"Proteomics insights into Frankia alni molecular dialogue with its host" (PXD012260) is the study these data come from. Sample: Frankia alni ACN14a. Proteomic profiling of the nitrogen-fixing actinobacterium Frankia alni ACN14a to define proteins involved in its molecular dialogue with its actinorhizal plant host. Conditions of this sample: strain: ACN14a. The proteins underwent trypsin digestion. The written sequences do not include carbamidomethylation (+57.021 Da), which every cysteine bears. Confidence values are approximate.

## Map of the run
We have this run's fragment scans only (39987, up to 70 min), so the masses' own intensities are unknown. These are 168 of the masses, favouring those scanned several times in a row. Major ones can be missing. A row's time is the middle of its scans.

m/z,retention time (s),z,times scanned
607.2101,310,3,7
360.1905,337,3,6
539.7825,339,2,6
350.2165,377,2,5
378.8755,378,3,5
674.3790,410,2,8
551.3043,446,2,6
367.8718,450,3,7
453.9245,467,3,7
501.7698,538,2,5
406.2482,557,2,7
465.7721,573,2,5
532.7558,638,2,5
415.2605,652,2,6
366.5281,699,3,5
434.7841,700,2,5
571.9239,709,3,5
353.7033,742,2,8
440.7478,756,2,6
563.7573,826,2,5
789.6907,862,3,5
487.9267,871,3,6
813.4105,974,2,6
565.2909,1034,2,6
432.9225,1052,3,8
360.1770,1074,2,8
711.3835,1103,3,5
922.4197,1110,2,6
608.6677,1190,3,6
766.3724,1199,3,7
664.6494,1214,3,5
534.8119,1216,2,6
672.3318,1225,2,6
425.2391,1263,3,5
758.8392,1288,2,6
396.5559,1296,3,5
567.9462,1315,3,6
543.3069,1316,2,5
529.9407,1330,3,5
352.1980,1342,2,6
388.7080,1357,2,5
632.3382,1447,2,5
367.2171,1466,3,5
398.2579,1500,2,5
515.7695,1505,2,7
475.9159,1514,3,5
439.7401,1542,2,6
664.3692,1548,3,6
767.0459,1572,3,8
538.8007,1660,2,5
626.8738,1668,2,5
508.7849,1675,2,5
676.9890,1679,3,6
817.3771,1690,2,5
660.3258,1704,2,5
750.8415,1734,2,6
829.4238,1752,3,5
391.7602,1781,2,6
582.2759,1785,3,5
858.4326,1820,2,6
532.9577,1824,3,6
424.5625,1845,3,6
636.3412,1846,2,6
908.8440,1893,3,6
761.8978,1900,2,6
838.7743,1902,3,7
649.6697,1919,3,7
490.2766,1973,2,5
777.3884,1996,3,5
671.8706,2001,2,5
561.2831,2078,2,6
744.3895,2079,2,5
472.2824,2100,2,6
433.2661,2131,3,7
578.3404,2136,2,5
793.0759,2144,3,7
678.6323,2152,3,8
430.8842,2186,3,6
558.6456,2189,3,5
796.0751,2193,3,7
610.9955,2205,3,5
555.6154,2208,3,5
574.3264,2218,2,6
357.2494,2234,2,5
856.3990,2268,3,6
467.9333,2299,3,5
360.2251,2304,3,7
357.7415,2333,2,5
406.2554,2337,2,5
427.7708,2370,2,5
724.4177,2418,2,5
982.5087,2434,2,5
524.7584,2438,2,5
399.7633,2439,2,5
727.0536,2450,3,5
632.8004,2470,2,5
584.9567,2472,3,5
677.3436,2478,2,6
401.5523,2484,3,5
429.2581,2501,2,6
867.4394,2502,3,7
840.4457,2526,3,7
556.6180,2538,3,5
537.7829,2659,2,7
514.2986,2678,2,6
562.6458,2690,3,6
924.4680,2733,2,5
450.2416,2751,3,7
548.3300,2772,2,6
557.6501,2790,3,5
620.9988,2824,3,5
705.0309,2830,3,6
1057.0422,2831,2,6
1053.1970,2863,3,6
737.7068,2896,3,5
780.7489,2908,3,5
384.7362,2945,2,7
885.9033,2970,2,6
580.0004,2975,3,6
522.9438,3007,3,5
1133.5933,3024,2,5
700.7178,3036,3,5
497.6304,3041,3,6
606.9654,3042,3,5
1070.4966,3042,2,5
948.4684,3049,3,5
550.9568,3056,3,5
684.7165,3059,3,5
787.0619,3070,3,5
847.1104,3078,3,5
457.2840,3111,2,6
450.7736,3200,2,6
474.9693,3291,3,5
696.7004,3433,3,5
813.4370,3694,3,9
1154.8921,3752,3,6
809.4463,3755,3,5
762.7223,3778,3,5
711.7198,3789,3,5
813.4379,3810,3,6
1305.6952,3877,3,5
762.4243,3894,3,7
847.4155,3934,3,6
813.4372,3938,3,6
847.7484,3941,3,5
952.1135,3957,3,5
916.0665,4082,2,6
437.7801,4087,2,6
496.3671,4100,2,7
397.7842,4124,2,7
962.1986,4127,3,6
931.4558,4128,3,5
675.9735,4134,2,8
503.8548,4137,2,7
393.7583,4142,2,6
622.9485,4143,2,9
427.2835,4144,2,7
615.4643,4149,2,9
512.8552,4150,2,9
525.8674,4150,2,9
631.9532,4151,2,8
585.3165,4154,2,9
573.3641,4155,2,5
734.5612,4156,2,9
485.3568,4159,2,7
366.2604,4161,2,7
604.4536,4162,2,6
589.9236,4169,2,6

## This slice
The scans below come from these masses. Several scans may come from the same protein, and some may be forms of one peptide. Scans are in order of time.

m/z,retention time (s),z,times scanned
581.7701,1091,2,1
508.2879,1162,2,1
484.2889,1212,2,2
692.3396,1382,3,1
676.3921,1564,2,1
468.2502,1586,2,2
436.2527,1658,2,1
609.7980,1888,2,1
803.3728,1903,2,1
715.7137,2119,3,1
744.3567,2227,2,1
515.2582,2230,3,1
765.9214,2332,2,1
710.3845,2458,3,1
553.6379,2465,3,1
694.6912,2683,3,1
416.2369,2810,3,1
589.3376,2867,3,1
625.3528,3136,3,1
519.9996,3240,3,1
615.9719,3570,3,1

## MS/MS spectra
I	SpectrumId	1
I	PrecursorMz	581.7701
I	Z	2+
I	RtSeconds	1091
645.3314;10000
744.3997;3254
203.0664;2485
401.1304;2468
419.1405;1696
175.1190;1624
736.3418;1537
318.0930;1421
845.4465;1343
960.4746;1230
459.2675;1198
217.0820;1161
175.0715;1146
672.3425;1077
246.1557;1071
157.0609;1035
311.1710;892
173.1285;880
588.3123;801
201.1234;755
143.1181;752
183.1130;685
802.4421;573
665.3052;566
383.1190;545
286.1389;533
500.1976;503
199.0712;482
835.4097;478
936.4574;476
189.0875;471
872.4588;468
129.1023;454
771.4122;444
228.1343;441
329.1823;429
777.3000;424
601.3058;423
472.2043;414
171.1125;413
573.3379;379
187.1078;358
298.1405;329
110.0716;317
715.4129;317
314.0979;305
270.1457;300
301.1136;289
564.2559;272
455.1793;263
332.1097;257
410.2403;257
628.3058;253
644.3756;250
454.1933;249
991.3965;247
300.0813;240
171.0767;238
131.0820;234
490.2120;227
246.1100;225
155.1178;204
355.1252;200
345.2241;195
Candidate: SDDTVGENVAR (confident)
Labelled peaks: 143.1181 -> int. VA-CO | 171.1125 -> int. VA | 173.1285 -> int. TV-CO | 175.0715 -> a(2) | 175.1190 -> y(1) | 183.1130 -> int. TV-H2O | 189.0875 -> int. DT-CO | 199.0712 -> int. DT-H2O | 201.1234 -> int. TV | 203.0664 -> b(2) | 217.0820 -> int. DT | 246.1557 -> y(2) | 286.1389 -> int. VGE | 300.0813 -> b(3)-H2O | 301.1136 -> int. GEN | 314.0979 -> int. DDT-H2O | 318.0930 -> b(3) | 332.1097 -> int. DDT | 345.2241 -> y(3) | 401.1304 -> b(4)-H2O | 419.1405 -> b(4) | 459.2675 -> y(4) | 500.1976 -> b(5)-H2O | 588.3123 -> y(5) | 628.3058 -> y(6)-NH3 | 645.3314 -> y(6) | 744.3997 -> y(7) | 845.4465 -> y(8) | 960.4746 -> y(9)

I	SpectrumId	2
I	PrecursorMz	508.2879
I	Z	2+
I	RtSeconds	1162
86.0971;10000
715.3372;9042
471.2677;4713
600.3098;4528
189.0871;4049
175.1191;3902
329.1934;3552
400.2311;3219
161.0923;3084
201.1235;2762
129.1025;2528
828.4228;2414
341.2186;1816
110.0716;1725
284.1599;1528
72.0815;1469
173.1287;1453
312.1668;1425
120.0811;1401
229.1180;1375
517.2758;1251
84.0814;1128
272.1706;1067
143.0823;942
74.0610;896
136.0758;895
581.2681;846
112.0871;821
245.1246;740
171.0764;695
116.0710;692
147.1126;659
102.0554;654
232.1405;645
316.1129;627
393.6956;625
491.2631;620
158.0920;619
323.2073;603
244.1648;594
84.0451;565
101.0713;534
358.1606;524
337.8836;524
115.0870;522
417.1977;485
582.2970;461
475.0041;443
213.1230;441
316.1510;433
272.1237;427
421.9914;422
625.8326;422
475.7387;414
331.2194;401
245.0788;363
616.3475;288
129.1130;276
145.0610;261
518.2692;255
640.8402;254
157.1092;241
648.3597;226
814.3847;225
Candidate: unassigned
Some peaks fit a peptide that may have been co-isolated: TSIDEAAPGR (2+, m/z 508.75): 175.1191 -> y(1) | 189.0871 -> b(2) | 232.1405 -> y(2) | 329.1934 -> y(3) | 400.2311 -> y(4) | 417.1977 -> b(4) | 471.2677 -> y(5) | 600.3098 -> y(6) | 715.3372 -> y(7) | 828.4228 -> y(8)

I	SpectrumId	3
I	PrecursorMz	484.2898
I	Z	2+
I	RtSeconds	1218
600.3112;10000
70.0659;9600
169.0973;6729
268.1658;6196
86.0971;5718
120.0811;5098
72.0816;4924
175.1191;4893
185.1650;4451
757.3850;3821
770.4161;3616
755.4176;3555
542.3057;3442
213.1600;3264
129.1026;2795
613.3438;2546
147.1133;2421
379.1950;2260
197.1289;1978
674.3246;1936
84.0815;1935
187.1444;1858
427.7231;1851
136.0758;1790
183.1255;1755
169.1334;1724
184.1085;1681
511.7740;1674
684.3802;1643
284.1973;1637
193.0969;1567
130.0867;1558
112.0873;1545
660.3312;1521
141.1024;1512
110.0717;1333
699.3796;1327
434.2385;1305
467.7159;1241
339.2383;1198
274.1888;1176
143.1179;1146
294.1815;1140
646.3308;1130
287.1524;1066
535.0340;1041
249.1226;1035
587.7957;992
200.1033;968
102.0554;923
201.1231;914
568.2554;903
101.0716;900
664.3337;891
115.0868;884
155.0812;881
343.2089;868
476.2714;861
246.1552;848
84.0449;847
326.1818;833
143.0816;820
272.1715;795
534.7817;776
Candidate: VLAAAGAAPAR (confident)
Labelled peaks: 70.0659 -> imm P | 72.0816 -> imm V | 86.0971 -> imm L/I | 112.0873 -> imm R-NH3 | 175.1191 -> y(1) | 185.1650 -> a(2) | 200.1033 -> int. AAG | 213.1600 -> b(2) | 246.1552 -> y(2) | 284.1973 -> b(3) | 326.1818 -> y(3)-NH3 | 343.2089 -> y(3) | 542.3057 -> y(6) | 613.3438 -> y(7) | 684.3802 -> y(8) | 755.4176 -> y(9)

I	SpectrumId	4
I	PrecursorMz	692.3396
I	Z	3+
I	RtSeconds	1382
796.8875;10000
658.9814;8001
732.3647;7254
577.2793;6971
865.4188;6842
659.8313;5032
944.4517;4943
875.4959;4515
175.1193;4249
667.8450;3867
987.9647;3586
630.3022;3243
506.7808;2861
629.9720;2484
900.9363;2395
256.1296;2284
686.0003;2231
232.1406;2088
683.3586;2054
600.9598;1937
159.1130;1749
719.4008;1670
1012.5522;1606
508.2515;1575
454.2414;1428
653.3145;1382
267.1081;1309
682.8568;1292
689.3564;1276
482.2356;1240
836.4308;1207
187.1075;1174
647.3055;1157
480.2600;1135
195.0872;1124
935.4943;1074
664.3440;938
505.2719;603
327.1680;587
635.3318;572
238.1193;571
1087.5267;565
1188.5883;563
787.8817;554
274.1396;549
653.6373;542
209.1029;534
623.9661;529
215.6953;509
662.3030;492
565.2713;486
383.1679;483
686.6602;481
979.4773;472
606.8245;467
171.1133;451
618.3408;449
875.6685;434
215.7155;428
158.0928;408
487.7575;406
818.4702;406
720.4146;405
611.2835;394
Candidate: VSSAHEEGGERVFAVNTER isolated at M+1 (confident)
Labelled peaks: 158.0928 -> y(1)-NH3 | 159.1130 -> a(2) | 171.1133 -> int. AV | 175.1193 -> y(1) | 187.1075 -> b(2) | 209.1029 -> int. AH | 256.1296 -> b(3)-H2O | 267.1081 -> int. HE | 274.1396 -> b(3) | 327.1680 -> b(4)-H2O | 383.1679 -> int. SSAH | 454.2414 -> a(5) | 482.2356 -> b(5) | 600.9598 -> y(16)^3+ | 611.2835 -> b(6) | 629.9720 -> y(17)^3+ | 630.3022 -> y(17)^3+ isotope | 658.9814 -> y(18)^3+ | 667.8450 -> y(12)^2+ | 686.0003 -> parent-H2O^3+ | 689.3564 -> y(6) | 732.3647 -> y(13)^2+ | 787.8817 -> y(14)-H2O^2+ | 796.8875 -> y(14)^2+ | 836.4308 -> y(7) | 865.4188 -> y(15)^2+ | 900.9363 -> y(16)^2+ | 935.4943 -> y(8) | 944.4517 -> y(17)^2+ | 987.9647 -> y(18)^2+

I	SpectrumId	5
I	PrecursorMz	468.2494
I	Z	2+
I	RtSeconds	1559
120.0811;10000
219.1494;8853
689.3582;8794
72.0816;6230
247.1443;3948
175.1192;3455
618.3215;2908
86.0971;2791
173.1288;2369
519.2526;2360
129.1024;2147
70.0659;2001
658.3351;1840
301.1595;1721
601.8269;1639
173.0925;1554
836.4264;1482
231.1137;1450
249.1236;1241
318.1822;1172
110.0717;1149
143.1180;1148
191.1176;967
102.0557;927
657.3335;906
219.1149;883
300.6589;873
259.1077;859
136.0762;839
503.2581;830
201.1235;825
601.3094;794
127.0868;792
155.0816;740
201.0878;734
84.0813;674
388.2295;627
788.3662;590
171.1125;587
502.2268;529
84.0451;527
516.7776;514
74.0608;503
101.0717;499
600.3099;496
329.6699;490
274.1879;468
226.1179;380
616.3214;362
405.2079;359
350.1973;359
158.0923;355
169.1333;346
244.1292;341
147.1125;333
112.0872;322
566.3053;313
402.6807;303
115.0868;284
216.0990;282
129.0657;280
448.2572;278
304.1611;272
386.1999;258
Candidate: VFAVNTER (confident)
Labelled peaks: 72.0816 -> imm V | 74.0608 -> imm T | 84.0451 -> imm E-H2O | 102.0557 -> imm E | 112.0872 -> imm R-NH3 | 120.0811 -> imm F | 143.1180 -> int. AV-CO | 158.0923 -> y(1)-NH3 | 171.1125 -> int. AV | 175.1192 -> y(1) | 191.1176 -> int. FA-CO | 216.0990 -> int. NT | 219.1149 -> int. FA | 219.1494 -> a(2) | 247.1443 -> b(2) | 300.6589 -> y(5)-H2O^2+ | 304.1611 -> y(2) | 318.1822 -> b(3) | 405.2079 -> y(3) | 502.2268 -> y(4)-NH3 | 519.2526 -> y(4) | 600.3099 -> y(5)-H2O | 618.3215 -> y(5) | 689.3582 -> y(6) | 836.4264 -> y(7)

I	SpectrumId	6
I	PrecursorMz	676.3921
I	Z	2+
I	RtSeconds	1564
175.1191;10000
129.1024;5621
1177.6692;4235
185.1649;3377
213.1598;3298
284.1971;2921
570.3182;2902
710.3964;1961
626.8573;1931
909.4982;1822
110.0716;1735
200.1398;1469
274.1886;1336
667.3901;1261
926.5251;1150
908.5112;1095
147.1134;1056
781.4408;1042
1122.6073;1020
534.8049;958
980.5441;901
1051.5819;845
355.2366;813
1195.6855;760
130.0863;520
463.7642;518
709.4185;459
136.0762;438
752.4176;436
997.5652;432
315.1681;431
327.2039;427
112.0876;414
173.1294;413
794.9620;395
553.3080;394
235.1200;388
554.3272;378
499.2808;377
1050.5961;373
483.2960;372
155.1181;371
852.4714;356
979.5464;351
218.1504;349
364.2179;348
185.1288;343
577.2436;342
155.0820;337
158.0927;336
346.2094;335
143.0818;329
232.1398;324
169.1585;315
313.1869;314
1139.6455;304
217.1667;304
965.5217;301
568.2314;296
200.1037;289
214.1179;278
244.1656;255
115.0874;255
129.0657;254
Against scan 3, this peptide measures about 384.20 Da heavier. Shared peaks include scan 3's b(2), b(3) and y(1). Moved by the same mass: that scan's y(6) to 926.5251 (y(9) here), y(7) to 997.5652 (y(10) here), y(9) to 1139.6455 (y(12) here).
Candidate: VLAAAGAAPARLDR (confident)
Labelled peaks: 112.0876 -> imm R-NH3 | 115.0874 -> int. AA-CO | 129.0657 -> int. AG | 143.0818 -> int. AA | 158.0927 -> y(1)-NH3 | 175.1191 -> y(1) | 185.1288 -> int. LA | 185.1649 -> a(2) | 200.1037 -> int. AAG | 213.1598 -> b(2) | 214.1179 -> int. AAA | 284.1971 -> b(3) | 327.2039 -> int. LAAA | 355.2366 -> b(4) | 463.7642 -> y(9)^2+ | 483.2960 -> b(6) | 499.2808 -> y(10)^2+ | 534.8049 -> y(11)^2+ | 553.3080 -> int. PARLD | 554.3272 -> b(7) | 570.3182 -> y(12)^2+ | 626.8573 -> y(13)^2+ | 667.3901 -> parent-H2O^2+ | 709.4185 -> y(6)-H2O | 710.3964 -> y(6)-NH3 | 781.4408 -> y(7)-NH3 | 852.4714 -> y(8)-NH3 | 908.5112 -> y(9)-H2O | 909.4982 -> y(9)-NH3 | 926.5251 -> y(9) | 979.5464 -> y(10)-H2O | 980.5441 -> y(10)-NH3 | 997.5652 -> y(10) | 1050.5961 -> y(11)-H2O | 1051.5819 -> y(11)-NH3 | 1122.6073 -> y(12)-NH3 | 1139.6455 -> y(12) | 1177.6692 -> b(13)

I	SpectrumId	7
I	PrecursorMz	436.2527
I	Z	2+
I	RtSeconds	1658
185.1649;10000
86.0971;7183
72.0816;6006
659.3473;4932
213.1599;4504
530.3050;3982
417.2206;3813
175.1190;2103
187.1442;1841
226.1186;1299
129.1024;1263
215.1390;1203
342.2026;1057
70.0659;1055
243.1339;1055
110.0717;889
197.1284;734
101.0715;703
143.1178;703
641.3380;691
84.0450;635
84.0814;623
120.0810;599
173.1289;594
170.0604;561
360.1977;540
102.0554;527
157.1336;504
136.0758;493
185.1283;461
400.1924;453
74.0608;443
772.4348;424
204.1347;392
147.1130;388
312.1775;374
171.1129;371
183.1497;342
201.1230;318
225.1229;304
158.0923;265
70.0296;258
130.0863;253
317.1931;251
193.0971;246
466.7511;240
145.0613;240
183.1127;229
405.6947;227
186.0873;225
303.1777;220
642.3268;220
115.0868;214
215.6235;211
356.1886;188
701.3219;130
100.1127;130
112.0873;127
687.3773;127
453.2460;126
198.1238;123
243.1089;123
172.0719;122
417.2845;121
Candidate: VLELGGQR (confident)
Labelled peaks: 72.0816 -> imm V | 84.0450 -> imm E-H2O | 86.0971 -> imm L/I | 101.0715 -> imm Q | 102.0554 -> imm E | 112.0873 -> imm R-NH3 | 143.1178 -> int. LG-CO | 158.0923 -> y(1)-NH3 | 171.1129 -> int. LG | 175.1190 -> y(1) | 185.1649 -> a(2) | 186.0873 -> int. GQ | 213.1599 -> b(2) | 215.1390 -> int. LE-CO | 225.1229 -> int. LE-H2O | 243.1089 -> int. GGQ | 243.1339 -> int. LE | 303.1777 -> y(2) | 342.2026 -> b(3) | 360.1977 -> y(3) | 400.1924 -> y(4)-NH3 | 417.2206 -> y(4) | 530.3050 -> y(5) | 641.3380 -> y(6)-H2O | 642.3268 -> y(6)-NH3 | 659.3473 -> y(6) | 772.4348 -> y(7)

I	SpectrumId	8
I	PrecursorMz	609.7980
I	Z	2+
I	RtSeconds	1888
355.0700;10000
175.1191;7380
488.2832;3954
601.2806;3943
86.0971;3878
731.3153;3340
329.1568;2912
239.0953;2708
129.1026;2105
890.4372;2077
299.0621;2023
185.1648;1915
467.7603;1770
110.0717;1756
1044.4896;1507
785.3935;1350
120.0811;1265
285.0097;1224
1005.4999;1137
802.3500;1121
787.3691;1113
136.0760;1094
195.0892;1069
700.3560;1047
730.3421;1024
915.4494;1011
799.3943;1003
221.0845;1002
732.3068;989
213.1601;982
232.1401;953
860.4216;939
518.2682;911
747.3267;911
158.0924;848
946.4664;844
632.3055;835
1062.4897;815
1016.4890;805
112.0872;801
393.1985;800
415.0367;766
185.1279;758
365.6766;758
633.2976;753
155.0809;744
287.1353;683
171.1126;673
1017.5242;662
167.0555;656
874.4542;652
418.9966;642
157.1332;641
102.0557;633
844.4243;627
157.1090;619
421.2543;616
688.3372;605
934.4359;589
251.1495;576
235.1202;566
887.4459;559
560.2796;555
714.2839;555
Candidate: RGDWTDAIER (confident)
Labelled peaks: 86.0971 -> imm L/I | 102.0557 -> imm E | 112.0872 -> imm R-NH3 | 157.1090 -> y(1)-H2O | 158.0924 -> y(1)-NH3 | 175.1191 -> y(1) | 287.1353 -> y(2)-NH3 | 329.1568 -> b(3) | 488.2832 -> y(4) | 601.2806 -> parent-NH3^2+ | 714.2839 -> b(6)-NH3 | 731.3153 -> b(6) | 802.3500 -> b(7) | 890.4372 -> y(7) | 1016.4890 -> a(9) | 1044.4896 -> b(9) | 1062.4897 -> y(9)
Another precursor seems to contribute: LATFGPDGAGASR (2+, m/z 610.31): 185.1279 -> b(2) | 518.2682 -> y(6) | 633.2976 -> y(7) | 787.3691 -> y(9) | 934.4359 -> y(10)

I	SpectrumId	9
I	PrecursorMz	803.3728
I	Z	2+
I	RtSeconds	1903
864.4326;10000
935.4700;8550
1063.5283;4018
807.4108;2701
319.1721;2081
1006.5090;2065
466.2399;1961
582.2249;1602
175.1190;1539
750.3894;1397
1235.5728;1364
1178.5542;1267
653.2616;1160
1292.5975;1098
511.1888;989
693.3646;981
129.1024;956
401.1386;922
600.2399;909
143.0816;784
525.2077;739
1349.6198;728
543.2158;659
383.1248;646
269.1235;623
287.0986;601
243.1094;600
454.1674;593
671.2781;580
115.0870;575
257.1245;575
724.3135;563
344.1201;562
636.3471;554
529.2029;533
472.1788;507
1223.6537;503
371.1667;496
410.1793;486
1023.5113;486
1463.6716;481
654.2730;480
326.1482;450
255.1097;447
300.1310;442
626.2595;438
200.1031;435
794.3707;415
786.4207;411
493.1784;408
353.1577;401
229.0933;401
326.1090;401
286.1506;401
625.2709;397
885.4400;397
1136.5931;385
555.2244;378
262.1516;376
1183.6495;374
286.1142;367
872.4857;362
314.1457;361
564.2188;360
Candidate: AAGGGGGDGAAGGGGGIFGSR (confident)
Labelled peaks: 115.0870 -> a(2) | 143.0816 -> b(2) | 175.1190 -> y(1) | 200.1031 -> b(3) | 229.0933 -> int. GGGG | 243.1094 -> int. AGGG | 257.1245 -> b(4) | 262.1516 -> y(2) | 286.1506 -> a(5) | 287.0986 -> int. GGGD | 314.1457 -> b(5) | 319.1721 -> y(3) | 353.1577 -> b(6)-H2O | 371.1667 -> b(6) | 410.1793 -> b(7)-H2O | 466.2399 -> y(4) | 525.2077 -> b(8)-H2O | 543.2158 -> b(8) | 582.2249 -> b(9)-H2O | 600.2399 -> b(9) | 636.3471 -> y(6) | 653.2616 -> b(10)-H2O | 671.2781 -> b(10) | 693.3646 -> y(7) | 750.3894 -> y(8) | 794.3707 -> parent-H2O^2+ | 807.4108 -> y(9) | 864.4326 -> y(10) | 935.4700 -> y(11) | 1006.5090 -> y(12) | 1063.5283 -> y(13) | 1178.5542 -> y(14) | 1235.5728 -> y(15) | 1292.5975 -> y(16) | 1349.6198 -> y(17) | 1463.6716 -> y(19)

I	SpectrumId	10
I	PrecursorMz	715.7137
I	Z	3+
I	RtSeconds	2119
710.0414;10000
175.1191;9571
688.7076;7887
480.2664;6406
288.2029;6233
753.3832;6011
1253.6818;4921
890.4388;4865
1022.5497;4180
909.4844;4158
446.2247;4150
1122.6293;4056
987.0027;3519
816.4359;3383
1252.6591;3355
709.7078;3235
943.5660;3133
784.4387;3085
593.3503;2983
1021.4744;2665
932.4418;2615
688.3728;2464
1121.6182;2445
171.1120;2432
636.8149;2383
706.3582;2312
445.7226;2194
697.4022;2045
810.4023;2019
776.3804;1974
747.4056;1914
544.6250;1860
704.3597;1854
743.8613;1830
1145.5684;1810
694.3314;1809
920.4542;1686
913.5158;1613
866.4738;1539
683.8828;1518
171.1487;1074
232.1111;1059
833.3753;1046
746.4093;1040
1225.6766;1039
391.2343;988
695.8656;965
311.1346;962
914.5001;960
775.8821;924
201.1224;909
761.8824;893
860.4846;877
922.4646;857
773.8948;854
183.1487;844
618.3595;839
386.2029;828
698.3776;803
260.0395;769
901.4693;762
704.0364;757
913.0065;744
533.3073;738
Candidate: QGAASVHQLEIM[Oxidation]PRPPELR (probable)
Labelled peaks: 175.1191 -> y(1) | 288.2029 -> y(2) | 311.1346 -> b(4)-NH3 | 593.3503 -> y(5)-H2O | 683.8828 -> y(11)^2+ | 709.7078 -> parent-H2O^3+ | 710.0414 -> parent-NH3^3+ | 816.4359 -> b(15)^2+ | 909.4844 -> y(15)^2+ | 920.4542 -> b(17)-H2O^2+ | 1253.6818 -> y(10)

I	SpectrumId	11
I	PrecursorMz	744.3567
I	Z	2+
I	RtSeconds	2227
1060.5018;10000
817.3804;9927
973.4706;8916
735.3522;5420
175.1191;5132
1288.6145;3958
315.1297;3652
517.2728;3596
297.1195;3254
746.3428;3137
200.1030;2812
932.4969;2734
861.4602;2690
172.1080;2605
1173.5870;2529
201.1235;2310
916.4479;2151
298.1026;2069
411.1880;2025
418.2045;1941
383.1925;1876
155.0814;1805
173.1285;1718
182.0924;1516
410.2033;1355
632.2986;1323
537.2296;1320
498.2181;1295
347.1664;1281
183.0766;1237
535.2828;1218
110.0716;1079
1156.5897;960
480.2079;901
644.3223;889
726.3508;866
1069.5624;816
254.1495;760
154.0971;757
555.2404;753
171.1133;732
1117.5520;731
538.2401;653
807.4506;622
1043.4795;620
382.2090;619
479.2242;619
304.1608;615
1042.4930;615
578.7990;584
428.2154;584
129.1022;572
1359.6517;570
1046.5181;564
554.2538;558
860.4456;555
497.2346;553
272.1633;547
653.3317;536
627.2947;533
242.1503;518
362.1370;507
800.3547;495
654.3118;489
Candidate: QADLSGVANDVAGDR (confident)
Labelled peaks: 171.1133 -> int. VA | 172.1080 -> a(2) | 173.1285 -> int. LS-CO | 175.1191 -> y(1) | 182.0924 -> b(2)-H2O | 183.0766 -> b(2)-NH3 | 200.1030 -> b(2) | 201.1235 -> int. LS | 297.1195 -> b(3)-H2O | 298.1026 -> b(3)-NH3 | 315.1297 -> b(3) | 347.1664 -> y(3) | 410.2033 -> b(4)-H2O | 411.1880 -> b(4)-NH3 | 418.2045 -> y(4) | 428.2154 -> b(4) | 497.2346 -> b(5)-H2O | 498.2181 -> b(5)-NH3 | 517.2728 -> y(5) | 554.2538 -> b(6)-H2O | 555.2404 -> b(6)-NH3 | 632.2986 -> y(6) | 653.3317 -> b(7)-H2O | 654.3118 -> b(7)-NH3 | 735.3522 -> parent-H2O^2+ | 746.3428 -> y(7) | 800.3547 -> y(8)-NH3 | 817.3804 -> y(8) | 916.4479 -> y(9) | 973.4706 -> y(10) | 1042.4930 -> y(11)-H2O | 1043.4795 -> y(11)-NH3 | 1060.5018 -> y(11) | 1173.5870 -> y(12) | 1288.6145 -> y(13) | 1359.6517 -> y(14)

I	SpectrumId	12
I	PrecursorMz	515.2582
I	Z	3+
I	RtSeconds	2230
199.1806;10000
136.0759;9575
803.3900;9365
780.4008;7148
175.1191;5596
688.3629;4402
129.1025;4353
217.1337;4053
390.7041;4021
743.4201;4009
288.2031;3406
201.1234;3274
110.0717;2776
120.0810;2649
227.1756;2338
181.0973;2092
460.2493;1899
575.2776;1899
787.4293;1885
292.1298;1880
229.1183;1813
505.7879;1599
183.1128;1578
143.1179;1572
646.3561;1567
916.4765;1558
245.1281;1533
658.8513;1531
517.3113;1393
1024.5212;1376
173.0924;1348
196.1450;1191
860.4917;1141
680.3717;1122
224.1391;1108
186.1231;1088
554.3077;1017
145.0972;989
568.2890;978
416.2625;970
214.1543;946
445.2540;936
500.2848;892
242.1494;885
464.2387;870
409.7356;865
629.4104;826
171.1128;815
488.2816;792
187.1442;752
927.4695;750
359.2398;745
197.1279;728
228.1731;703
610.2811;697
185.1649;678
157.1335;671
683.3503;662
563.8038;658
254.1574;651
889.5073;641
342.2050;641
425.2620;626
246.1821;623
Candidate: EVYQPFPEEHLR (confident)
Labelled peaks: 110.0717 -> imm H | 120.0810 -> imm F | 136.0759 -> imm Y | 175.1191 -> y(1) | 201.1234 -> a(2) | 229.1183 -> b(2) | 288.2031 -> y(2) | 390.7041 -> y(6)^2+ | 425.2620 -> y(3) | 464.2387 -> y(7)^2+ | 554.3077 -> y(4) | 683.3503 -> y(5) | 780.4008 -> y(6) | 927.4695 -> y(7) | 1024.5212 -> y(8)

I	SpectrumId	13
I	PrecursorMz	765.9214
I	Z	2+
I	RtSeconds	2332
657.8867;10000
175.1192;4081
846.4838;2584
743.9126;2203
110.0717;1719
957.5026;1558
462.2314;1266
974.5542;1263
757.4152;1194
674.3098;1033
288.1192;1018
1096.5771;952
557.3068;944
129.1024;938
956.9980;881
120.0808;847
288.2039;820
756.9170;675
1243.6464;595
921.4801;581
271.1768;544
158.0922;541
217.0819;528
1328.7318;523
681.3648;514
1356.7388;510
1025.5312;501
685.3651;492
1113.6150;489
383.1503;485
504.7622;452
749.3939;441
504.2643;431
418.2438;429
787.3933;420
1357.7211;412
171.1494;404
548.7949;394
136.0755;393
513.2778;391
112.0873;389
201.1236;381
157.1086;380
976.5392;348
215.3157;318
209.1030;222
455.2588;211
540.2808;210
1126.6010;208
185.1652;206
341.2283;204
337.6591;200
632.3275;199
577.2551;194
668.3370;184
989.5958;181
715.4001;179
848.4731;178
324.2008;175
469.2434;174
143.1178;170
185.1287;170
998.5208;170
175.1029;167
Candidate: TDALRQPATAAFLR (confident)
Labelled peaks: 112.0873 -> imm R-NH3 | 120.0808 -> imm F | 157.1086 -> y(1)-H2O | 158.0922 -> y(1)-NH3 | 175.1192 -> y(1) | 185.1287 -> int. AL | 217.0819 -> b(2) | 271.1768 -> y(2)-NH3 | 288.1192 -> b(3) | 288.2039 -> y(2) | 341.2283 -> int. ALR | 418.2438 -> y(3)-NH3 | 469.2434 -> b(9)-NH3^2+ | 504.2643 -> b(10)-H2O^2+ | 504.7622 -> b(10)-NH3^2+ | 513.2778 -> b(10)^2+ | 540.2808 -> b(5)-NH3 | 548.7949 -> b(11)^2+ | 557.3068 -> b(5) | 657.8867 -> y(12)^2+ | 668.3370 -> b(6)-NH3 | 685.3651 -> b(6) | 715.4001 -> y(13)^2+ | 756.9170 -> parent-H2O^2+ | 757.4152 -> parent-NH3^2+ | 846.4838 -> y(8) | 974.5542 -> y(9) | 1025.5312 -> b(10) | 1096.5771 -> b(11) | 1113.6150 -> y(10)-NH3 | 1243.6464 -> b(12) | 1328.7318 -> a(13) | 1356.7388 -> b(13)

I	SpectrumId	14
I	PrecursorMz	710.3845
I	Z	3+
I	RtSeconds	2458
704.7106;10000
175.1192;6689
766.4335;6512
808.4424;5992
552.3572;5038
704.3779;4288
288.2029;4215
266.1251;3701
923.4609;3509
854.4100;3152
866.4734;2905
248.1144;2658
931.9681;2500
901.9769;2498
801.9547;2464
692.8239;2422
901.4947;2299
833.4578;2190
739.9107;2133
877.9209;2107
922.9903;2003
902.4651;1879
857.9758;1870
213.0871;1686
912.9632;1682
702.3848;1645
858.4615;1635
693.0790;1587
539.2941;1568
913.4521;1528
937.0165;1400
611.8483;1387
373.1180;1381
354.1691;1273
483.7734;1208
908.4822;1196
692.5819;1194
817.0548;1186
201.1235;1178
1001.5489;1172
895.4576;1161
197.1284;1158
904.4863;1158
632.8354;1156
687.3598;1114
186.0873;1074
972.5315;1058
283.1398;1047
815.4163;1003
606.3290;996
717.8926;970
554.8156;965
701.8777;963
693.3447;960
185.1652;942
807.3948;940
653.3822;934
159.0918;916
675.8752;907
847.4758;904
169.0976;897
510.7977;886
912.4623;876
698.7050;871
Against scan 10, this peptide measures about 15.99 Da lighter. Recurring here: that scan's y(1) and y(2). Moved by the same mass, divided by the ion's charge: scan 10's y(11)^2+ to 675.8752, y(15)^2+ to 901.4947.
Candidate: QGAASVHQLEIMPRPPELR (confident)
Labelled peaks: 175.1192 -> y(1) | 186.0873 -> b(2) | 288.2029 -> y(2) | 554.8156 -> y(9)^2+ | 675.8752 -> y(11)^2+ | 704.3779 -> parent-H2O^3+ | 704.7106 -> parent-NH3^3+ | 739.9107 -> y(12)^2+ | 808.4424 -> y(13)^2+ | 847.4758 -> y(7)-NH3 | 857.9758 -> y(14)^2+ | 901.4947 -> y(15)^2+ | 912.4623 -> b(17)-H2O^2+ | 912.9632 -> b(17)-NH3^2+ | 937.0165 -> y(16)^2+ | 972.5315 -> y(17)^2+

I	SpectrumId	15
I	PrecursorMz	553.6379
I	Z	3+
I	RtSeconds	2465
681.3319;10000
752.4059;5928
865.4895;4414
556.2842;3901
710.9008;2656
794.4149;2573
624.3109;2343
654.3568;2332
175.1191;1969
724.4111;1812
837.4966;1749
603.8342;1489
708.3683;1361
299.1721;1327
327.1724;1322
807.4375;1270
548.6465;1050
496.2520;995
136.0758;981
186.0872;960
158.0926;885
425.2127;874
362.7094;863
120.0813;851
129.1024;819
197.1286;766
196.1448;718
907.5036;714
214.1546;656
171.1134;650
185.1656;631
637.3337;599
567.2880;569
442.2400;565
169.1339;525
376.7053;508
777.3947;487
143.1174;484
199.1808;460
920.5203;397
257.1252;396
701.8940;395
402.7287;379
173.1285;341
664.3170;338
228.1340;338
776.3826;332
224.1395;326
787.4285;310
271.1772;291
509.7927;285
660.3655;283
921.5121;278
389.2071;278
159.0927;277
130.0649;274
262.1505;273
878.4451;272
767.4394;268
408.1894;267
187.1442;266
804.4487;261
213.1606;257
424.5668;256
Candidate: RLGDGGPVLLGGAAYSR (confident)
Labelled peaks: 136.0758 -> imm Y | 143.1174 -> int. LG-CO | 158.0926 -> y(1)-NH3 | 169.1339 -> int. PV-CO | 171.1134 -> int. LG | 175.1191 -> y(1) | 185.1656 -> int. VL-CO | 186.0872 -> int. GGA | 197.1286 -> int. PV | 213.1606 -> int. VL | 228.1340 -> int. LGG | 257.1252 -> int. GGAA | 262.1505 -> y(2) | 299.1721 -> int. LGGA | 327.1724 -> b(7)^2+ | 376.7053 -> b(8)^2+ | 408.1894 -> y(3)-NH3 | 425.2127 -> y(3) | 442.2400 -> b(4) | 496.2520 -> y(4) | 509.7927 -> b(11)-NH3^2+ | 556.2842 -> b(6) | 567.2880 -> y(5) | 624.3109 -> y(6) | 681.3319 -> y(7) | 724.4111 -> a(8) | 752.4059 -> b(8) | 777.3947 -> y(8)-NH3 | 794.4149 -> y(8) | 837.4966 -> a(9) | 865.4895 -> b(9) | 907.5036 -> y(9)

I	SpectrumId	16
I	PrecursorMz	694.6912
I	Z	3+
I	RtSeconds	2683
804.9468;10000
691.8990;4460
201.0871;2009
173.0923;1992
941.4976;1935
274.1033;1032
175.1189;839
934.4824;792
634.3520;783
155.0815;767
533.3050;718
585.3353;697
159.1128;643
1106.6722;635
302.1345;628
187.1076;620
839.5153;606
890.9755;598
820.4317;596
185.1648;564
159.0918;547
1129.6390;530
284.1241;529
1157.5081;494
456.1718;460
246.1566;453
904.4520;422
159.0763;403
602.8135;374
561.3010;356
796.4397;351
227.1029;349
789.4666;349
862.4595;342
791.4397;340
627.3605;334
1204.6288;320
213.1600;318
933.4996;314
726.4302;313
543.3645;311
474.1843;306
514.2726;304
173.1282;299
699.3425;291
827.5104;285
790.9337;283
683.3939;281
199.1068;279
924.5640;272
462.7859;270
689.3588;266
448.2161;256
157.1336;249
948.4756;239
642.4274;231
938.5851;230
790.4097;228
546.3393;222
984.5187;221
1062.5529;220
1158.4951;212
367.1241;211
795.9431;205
Candidate: no reliable match
Some peaks fit a peptide that may have been co-isolated: VRDVGGDLDDDPGGAVLVVGR (3+, m/z 694.36): 175.1189 -> y(1) | 543.3645 -> y(5) | 642.4274 -> y(6) | 699.3425 -> b(7) | 827.5104 -> y(9) | 924.5640 -> y(10) | 1157.5081 -> b(11)

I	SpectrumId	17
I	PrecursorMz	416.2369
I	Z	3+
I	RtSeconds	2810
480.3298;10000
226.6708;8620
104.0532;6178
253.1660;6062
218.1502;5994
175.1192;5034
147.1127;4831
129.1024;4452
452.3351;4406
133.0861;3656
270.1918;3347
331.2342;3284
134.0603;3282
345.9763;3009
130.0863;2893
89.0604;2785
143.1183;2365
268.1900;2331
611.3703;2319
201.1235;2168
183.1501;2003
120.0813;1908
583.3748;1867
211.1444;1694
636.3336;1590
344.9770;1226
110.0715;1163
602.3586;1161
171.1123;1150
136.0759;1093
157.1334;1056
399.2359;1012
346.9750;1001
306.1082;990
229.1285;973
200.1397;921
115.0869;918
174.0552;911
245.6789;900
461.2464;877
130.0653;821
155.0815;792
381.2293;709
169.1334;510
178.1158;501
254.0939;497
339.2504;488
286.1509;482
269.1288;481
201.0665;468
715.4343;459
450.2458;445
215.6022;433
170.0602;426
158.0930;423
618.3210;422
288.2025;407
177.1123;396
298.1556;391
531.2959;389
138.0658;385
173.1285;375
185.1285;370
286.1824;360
Candidate: no peptide assigned

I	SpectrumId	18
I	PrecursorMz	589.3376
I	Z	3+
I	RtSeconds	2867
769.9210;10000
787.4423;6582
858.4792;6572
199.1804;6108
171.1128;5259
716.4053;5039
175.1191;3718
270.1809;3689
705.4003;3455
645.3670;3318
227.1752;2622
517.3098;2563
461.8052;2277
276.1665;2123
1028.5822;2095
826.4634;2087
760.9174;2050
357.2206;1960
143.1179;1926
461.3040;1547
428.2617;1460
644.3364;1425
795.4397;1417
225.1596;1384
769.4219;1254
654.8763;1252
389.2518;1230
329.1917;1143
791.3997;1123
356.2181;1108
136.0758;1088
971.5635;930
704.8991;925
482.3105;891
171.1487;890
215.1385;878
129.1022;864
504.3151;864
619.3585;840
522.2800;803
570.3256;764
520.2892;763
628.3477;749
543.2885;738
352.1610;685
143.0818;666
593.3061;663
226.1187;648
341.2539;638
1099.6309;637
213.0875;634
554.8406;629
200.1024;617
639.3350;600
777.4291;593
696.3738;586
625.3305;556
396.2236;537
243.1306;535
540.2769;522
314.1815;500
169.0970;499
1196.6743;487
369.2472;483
Candidate: VAVVGSGPAGLAAAQQLTR (confident)
Labelled peaks: 143.0818 -> int. AA | 143.1179 -> a(2) | 169.0970 -> int. PA | 171.1128 -> b(2) | 175.1191 -> y(1) | 200.1024 -> int. AQ | 215.1385 -> int. LT | 226.1187 -> int. GPA | 270.1809 -> b(3) | 276.1665 -> y(2) | 314.1815 -> y(5)-H2O^2+ | 341.2539 -> a(4) | 369.2472 -> b(4) | 389.2518 -> y(3) | 517.3098 -> y(4) | 570.3256 -> b(7) | 628.3477 -> y(5)-NH3 | 645.3670 -> y(5) | 716.4053 -> y(6) | 777.4291 -> b(10)-H2O | 787.4423 -> y(7) | 795.4397 -> b(10) | 858.4792 -> y(8) | 971.5635 -> y(9) | 1028.5822 -> y(10) | 1099.6309 -> y(11) | 1196.6743 -> y(12)

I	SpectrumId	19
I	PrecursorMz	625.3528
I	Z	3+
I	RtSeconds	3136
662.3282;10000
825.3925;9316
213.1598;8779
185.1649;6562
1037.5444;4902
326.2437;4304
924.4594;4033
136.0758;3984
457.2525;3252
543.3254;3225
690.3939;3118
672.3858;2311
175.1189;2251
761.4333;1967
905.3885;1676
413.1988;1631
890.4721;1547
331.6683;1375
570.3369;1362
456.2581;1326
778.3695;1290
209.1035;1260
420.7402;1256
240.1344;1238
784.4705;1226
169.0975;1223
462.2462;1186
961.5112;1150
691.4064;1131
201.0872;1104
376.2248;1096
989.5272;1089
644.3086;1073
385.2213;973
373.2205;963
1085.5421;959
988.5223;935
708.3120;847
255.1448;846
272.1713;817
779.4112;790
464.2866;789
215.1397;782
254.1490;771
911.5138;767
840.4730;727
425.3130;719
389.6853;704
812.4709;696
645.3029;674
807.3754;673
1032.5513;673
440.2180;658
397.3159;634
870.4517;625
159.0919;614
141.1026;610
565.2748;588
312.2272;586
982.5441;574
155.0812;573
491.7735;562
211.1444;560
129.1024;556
Candidate: no peptide assigned
Some peaks fit a peptide that may have been co-isolated: LVLVYPMTTGR (2+, m/z 625.35): 175.1189 -> y(1) | 213.1598 -> b(2) | 326.2437 -> b(3) | 425.3130 -> b(4) | 565.2748 -> y(5) | 662.3282 -> y(6) | 825.3925 -> y(7) | 924.4594 -> y(8) | 1037.5444 -> y(9)

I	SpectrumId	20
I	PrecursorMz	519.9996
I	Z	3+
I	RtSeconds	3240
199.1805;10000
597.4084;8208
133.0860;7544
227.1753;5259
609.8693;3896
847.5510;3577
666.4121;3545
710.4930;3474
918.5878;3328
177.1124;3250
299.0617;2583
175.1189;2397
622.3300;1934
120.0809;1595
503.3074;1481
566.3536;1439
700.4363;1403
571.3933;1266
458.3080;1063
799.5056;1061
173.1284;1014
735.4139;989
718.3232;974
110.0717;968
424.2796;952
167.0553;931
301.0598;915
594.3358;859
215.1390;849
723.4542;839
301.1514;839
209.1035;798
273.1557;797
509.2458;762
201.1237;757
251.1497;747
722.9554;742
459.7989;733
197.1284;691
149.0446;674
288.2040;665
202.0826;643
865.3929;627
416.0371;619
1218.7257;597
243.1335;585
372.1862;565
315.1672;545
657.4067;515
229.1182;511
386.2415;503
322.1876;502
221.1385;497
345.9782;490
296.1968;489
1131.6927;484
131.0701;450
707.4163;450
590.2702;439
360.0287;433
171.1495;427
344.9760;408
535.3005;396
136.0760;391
Candidate: ILLSGGVAHLPLVLR (confident)
Labelled peaks: 110.0717 -> imm H | 173.1284 -> int. LS-CO | 175.1189 -> y(1) | 199.1805 -> a(2) | 201.1237 -> int. LS | 202.0826 -> int. SGG | 209.1035 -> int. AH | 227.1753 -> b(2) | 251.1497 -> int. HL | 288.2040 -> y(2) | 301.1514 -> int. SGGV | 315.1672 -> int. LSGG | 322.1876 -> int. AHL | 424.2796 -> y(7)^2+ | 459.7989 -> y(8)^2+ | 566.3536 -> y(11)^2+ | 597.4084 -> y(5) | 609.8693 -> y(12)^2+ | 657.4067 -> y(13)-H2O^2+ | 666.4121 -> y(13)^2+ | 710.4930 -> y(6) | 722.9554 -> y(14)^2+ | 723.4542 -> y(14)^2+ isotope | 847.5510 -> y(7) | 918.5878 -> y(8) | 1131.6927 -> y(11) | 1218.7257 -> y(12)

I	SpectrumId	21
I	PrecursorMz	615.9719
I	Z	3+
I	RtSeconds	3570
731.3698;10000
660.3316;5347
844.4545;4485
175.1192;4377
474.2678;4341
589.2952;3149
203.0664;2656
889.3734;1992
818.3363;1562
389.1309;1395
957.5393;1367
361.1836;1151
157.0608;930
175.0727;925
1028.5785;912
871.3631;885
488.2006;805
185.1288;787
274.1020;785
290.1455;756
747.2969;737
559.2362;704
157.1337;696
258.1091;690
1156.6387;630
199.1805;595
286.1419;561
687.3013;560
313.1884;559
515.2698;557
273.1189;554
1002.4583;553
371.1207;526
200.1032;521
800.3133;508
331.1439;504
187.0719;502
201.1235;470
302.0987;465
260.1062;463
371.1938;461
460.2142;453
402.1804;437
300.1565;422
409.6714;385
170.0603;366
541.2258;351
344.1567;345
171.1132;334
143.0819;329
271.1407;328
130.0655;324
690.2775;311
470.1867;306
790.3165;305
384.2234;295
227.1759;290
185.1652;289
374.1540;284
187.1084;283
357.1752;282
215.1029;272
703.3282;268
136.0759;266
Candidate: SDADVAMGAALIAADLADR (confident)
Labelled peaks: 143.0819 -> int. AA | 157.1337 -> int. AL-CO | 171.1132 -> int. VA | 175.0727 -> a(2) | 175.1192 -> y(1) | 185.1288 -> int. AL | 187.0719 -> int. DA | 187.1084 -> int. DV-CO | 199.1805 -> int. LI-CO | 200.1032 -> int. GAA | 203.0664 -> b(2) | 215.1029 -> int. DV | 227.1759 -> int. LI | 258.1091 -> int. AAD | 260.1062 -> int. AMG | 273.1189 -> y(2)-NH3 | 274.1020 -> b(3) | 286.1419 -> int. ADV | 290.1455 -> y(2) | 300.1565 -> int. ADL | 302.0987 -> int. DAD | 313.1884 -> int. GAAL | 331.1439 -> int. AMGA | 344.1567 -> y(3)-NH3 | 357.1752 -> int. ADVA | 361.1836 -> y(3) | 371.1207 -> b(4)-H2O | 371.1938 -> int. IAAD | 389.1309 -> b(4) | 470.1867 -> b(5)-H2O | 474.2678 -> y(4) | 488.2006 -> b(5) | 541.2258 -> b(6)-H2O | 559.2362 -> b(6) | 589.2952 -> y(5) | 660.3316 -> y(6) | 690.2775 -> b(7) | 731.3698 -> y(7) | 747.2969 -> b(8) | 818.3363 -> b(9) | 844.4545 -> y(8) | 871.3631 -> b(10)-H2O | 889.3734 -> b(10) | 957.5393 -> y(9) | 1002.4583 -> b(11) | 1028.5785 -> y(10) | 1156.6387 -> y(12)

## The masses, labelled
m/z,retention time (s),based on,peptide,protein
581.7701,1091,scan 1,SDDTVGENVAR,PBP domain-containing protein (Q0RG01)
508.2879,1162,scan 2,unassigned,-
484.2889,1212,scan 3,VLAAAGAAPAR,PBP domain-containing protein (Q0RG01)
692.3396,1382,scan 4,VSSAHEEGGERVFAVNTER isolated at M+1,gltD
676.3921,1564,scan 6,VLAAAGAAPARLDR,PBP domain-containing protein (Q0RG01)
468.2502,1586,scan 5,VFAVNTER,gltD
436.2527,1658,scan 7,VLELGGQR,PBP domain-containing protein (Q0RG01)
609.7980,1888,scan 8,RGDWTDAIER,gltD
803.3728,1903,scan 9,AAGGGGGDGAAGGGGGIFGSR,PBP domain-containing protein (Q0RG01)
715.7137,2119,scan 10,QGAASVHQLEIM[Oxidation]PRPPELR,gltD
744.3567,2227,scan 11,QADLSGVANDVAGDR,PBP domain-containing protein (Q0RG01)
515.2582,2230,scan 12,EVYQPFPEEHLR,gltD
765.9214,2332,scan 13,TDALRQPATAAFLR,PBP domain-containing protein (Q0RG01)
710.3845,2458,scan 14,QGAASVHQLEIMPRPPELR,gltD
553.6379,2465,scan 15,RLGDGGPVLLGGAAYSR,PBP domain-containing protein (Q0RG01)
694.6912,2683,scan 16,unassigned,-
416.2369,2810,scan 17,unassigned,-
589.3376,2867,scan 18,VAVVGSGPAGLAAAQQLTR,gltD
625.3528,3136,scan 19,unassigned,-
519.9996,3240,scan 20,ILLSGGVAHLPLVLR,PBP domain-containing protein (Q0RG01)
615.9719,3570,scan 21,SDADVAMGAALIAADLADR,PBP domain-containing protein (Q0RG01)

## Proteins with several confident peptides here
- Scans 1, 3, 6, 7, 9, 11, 13, 15, 20 and 21: 10 peptides of PBP domain-containing protein (FRAAL4947, Q0RG01). These scans cover residues 46-53, 91-107, 235-248, 329-343, 359-377, 526-546, 766-780, 835-848 and 867-877 of its 890 residues.
- Scans 4, 5, 8, 10, 12, 14 and 18: 6 peptides of Glutamate synthase, small subunit, nucleotide-binding, 4Fe-4S protein (gltD, Q0RFY4). These scans cover residues 42-53, 86-95, 159-177, 316-334 and 349-367 of its 493 residues.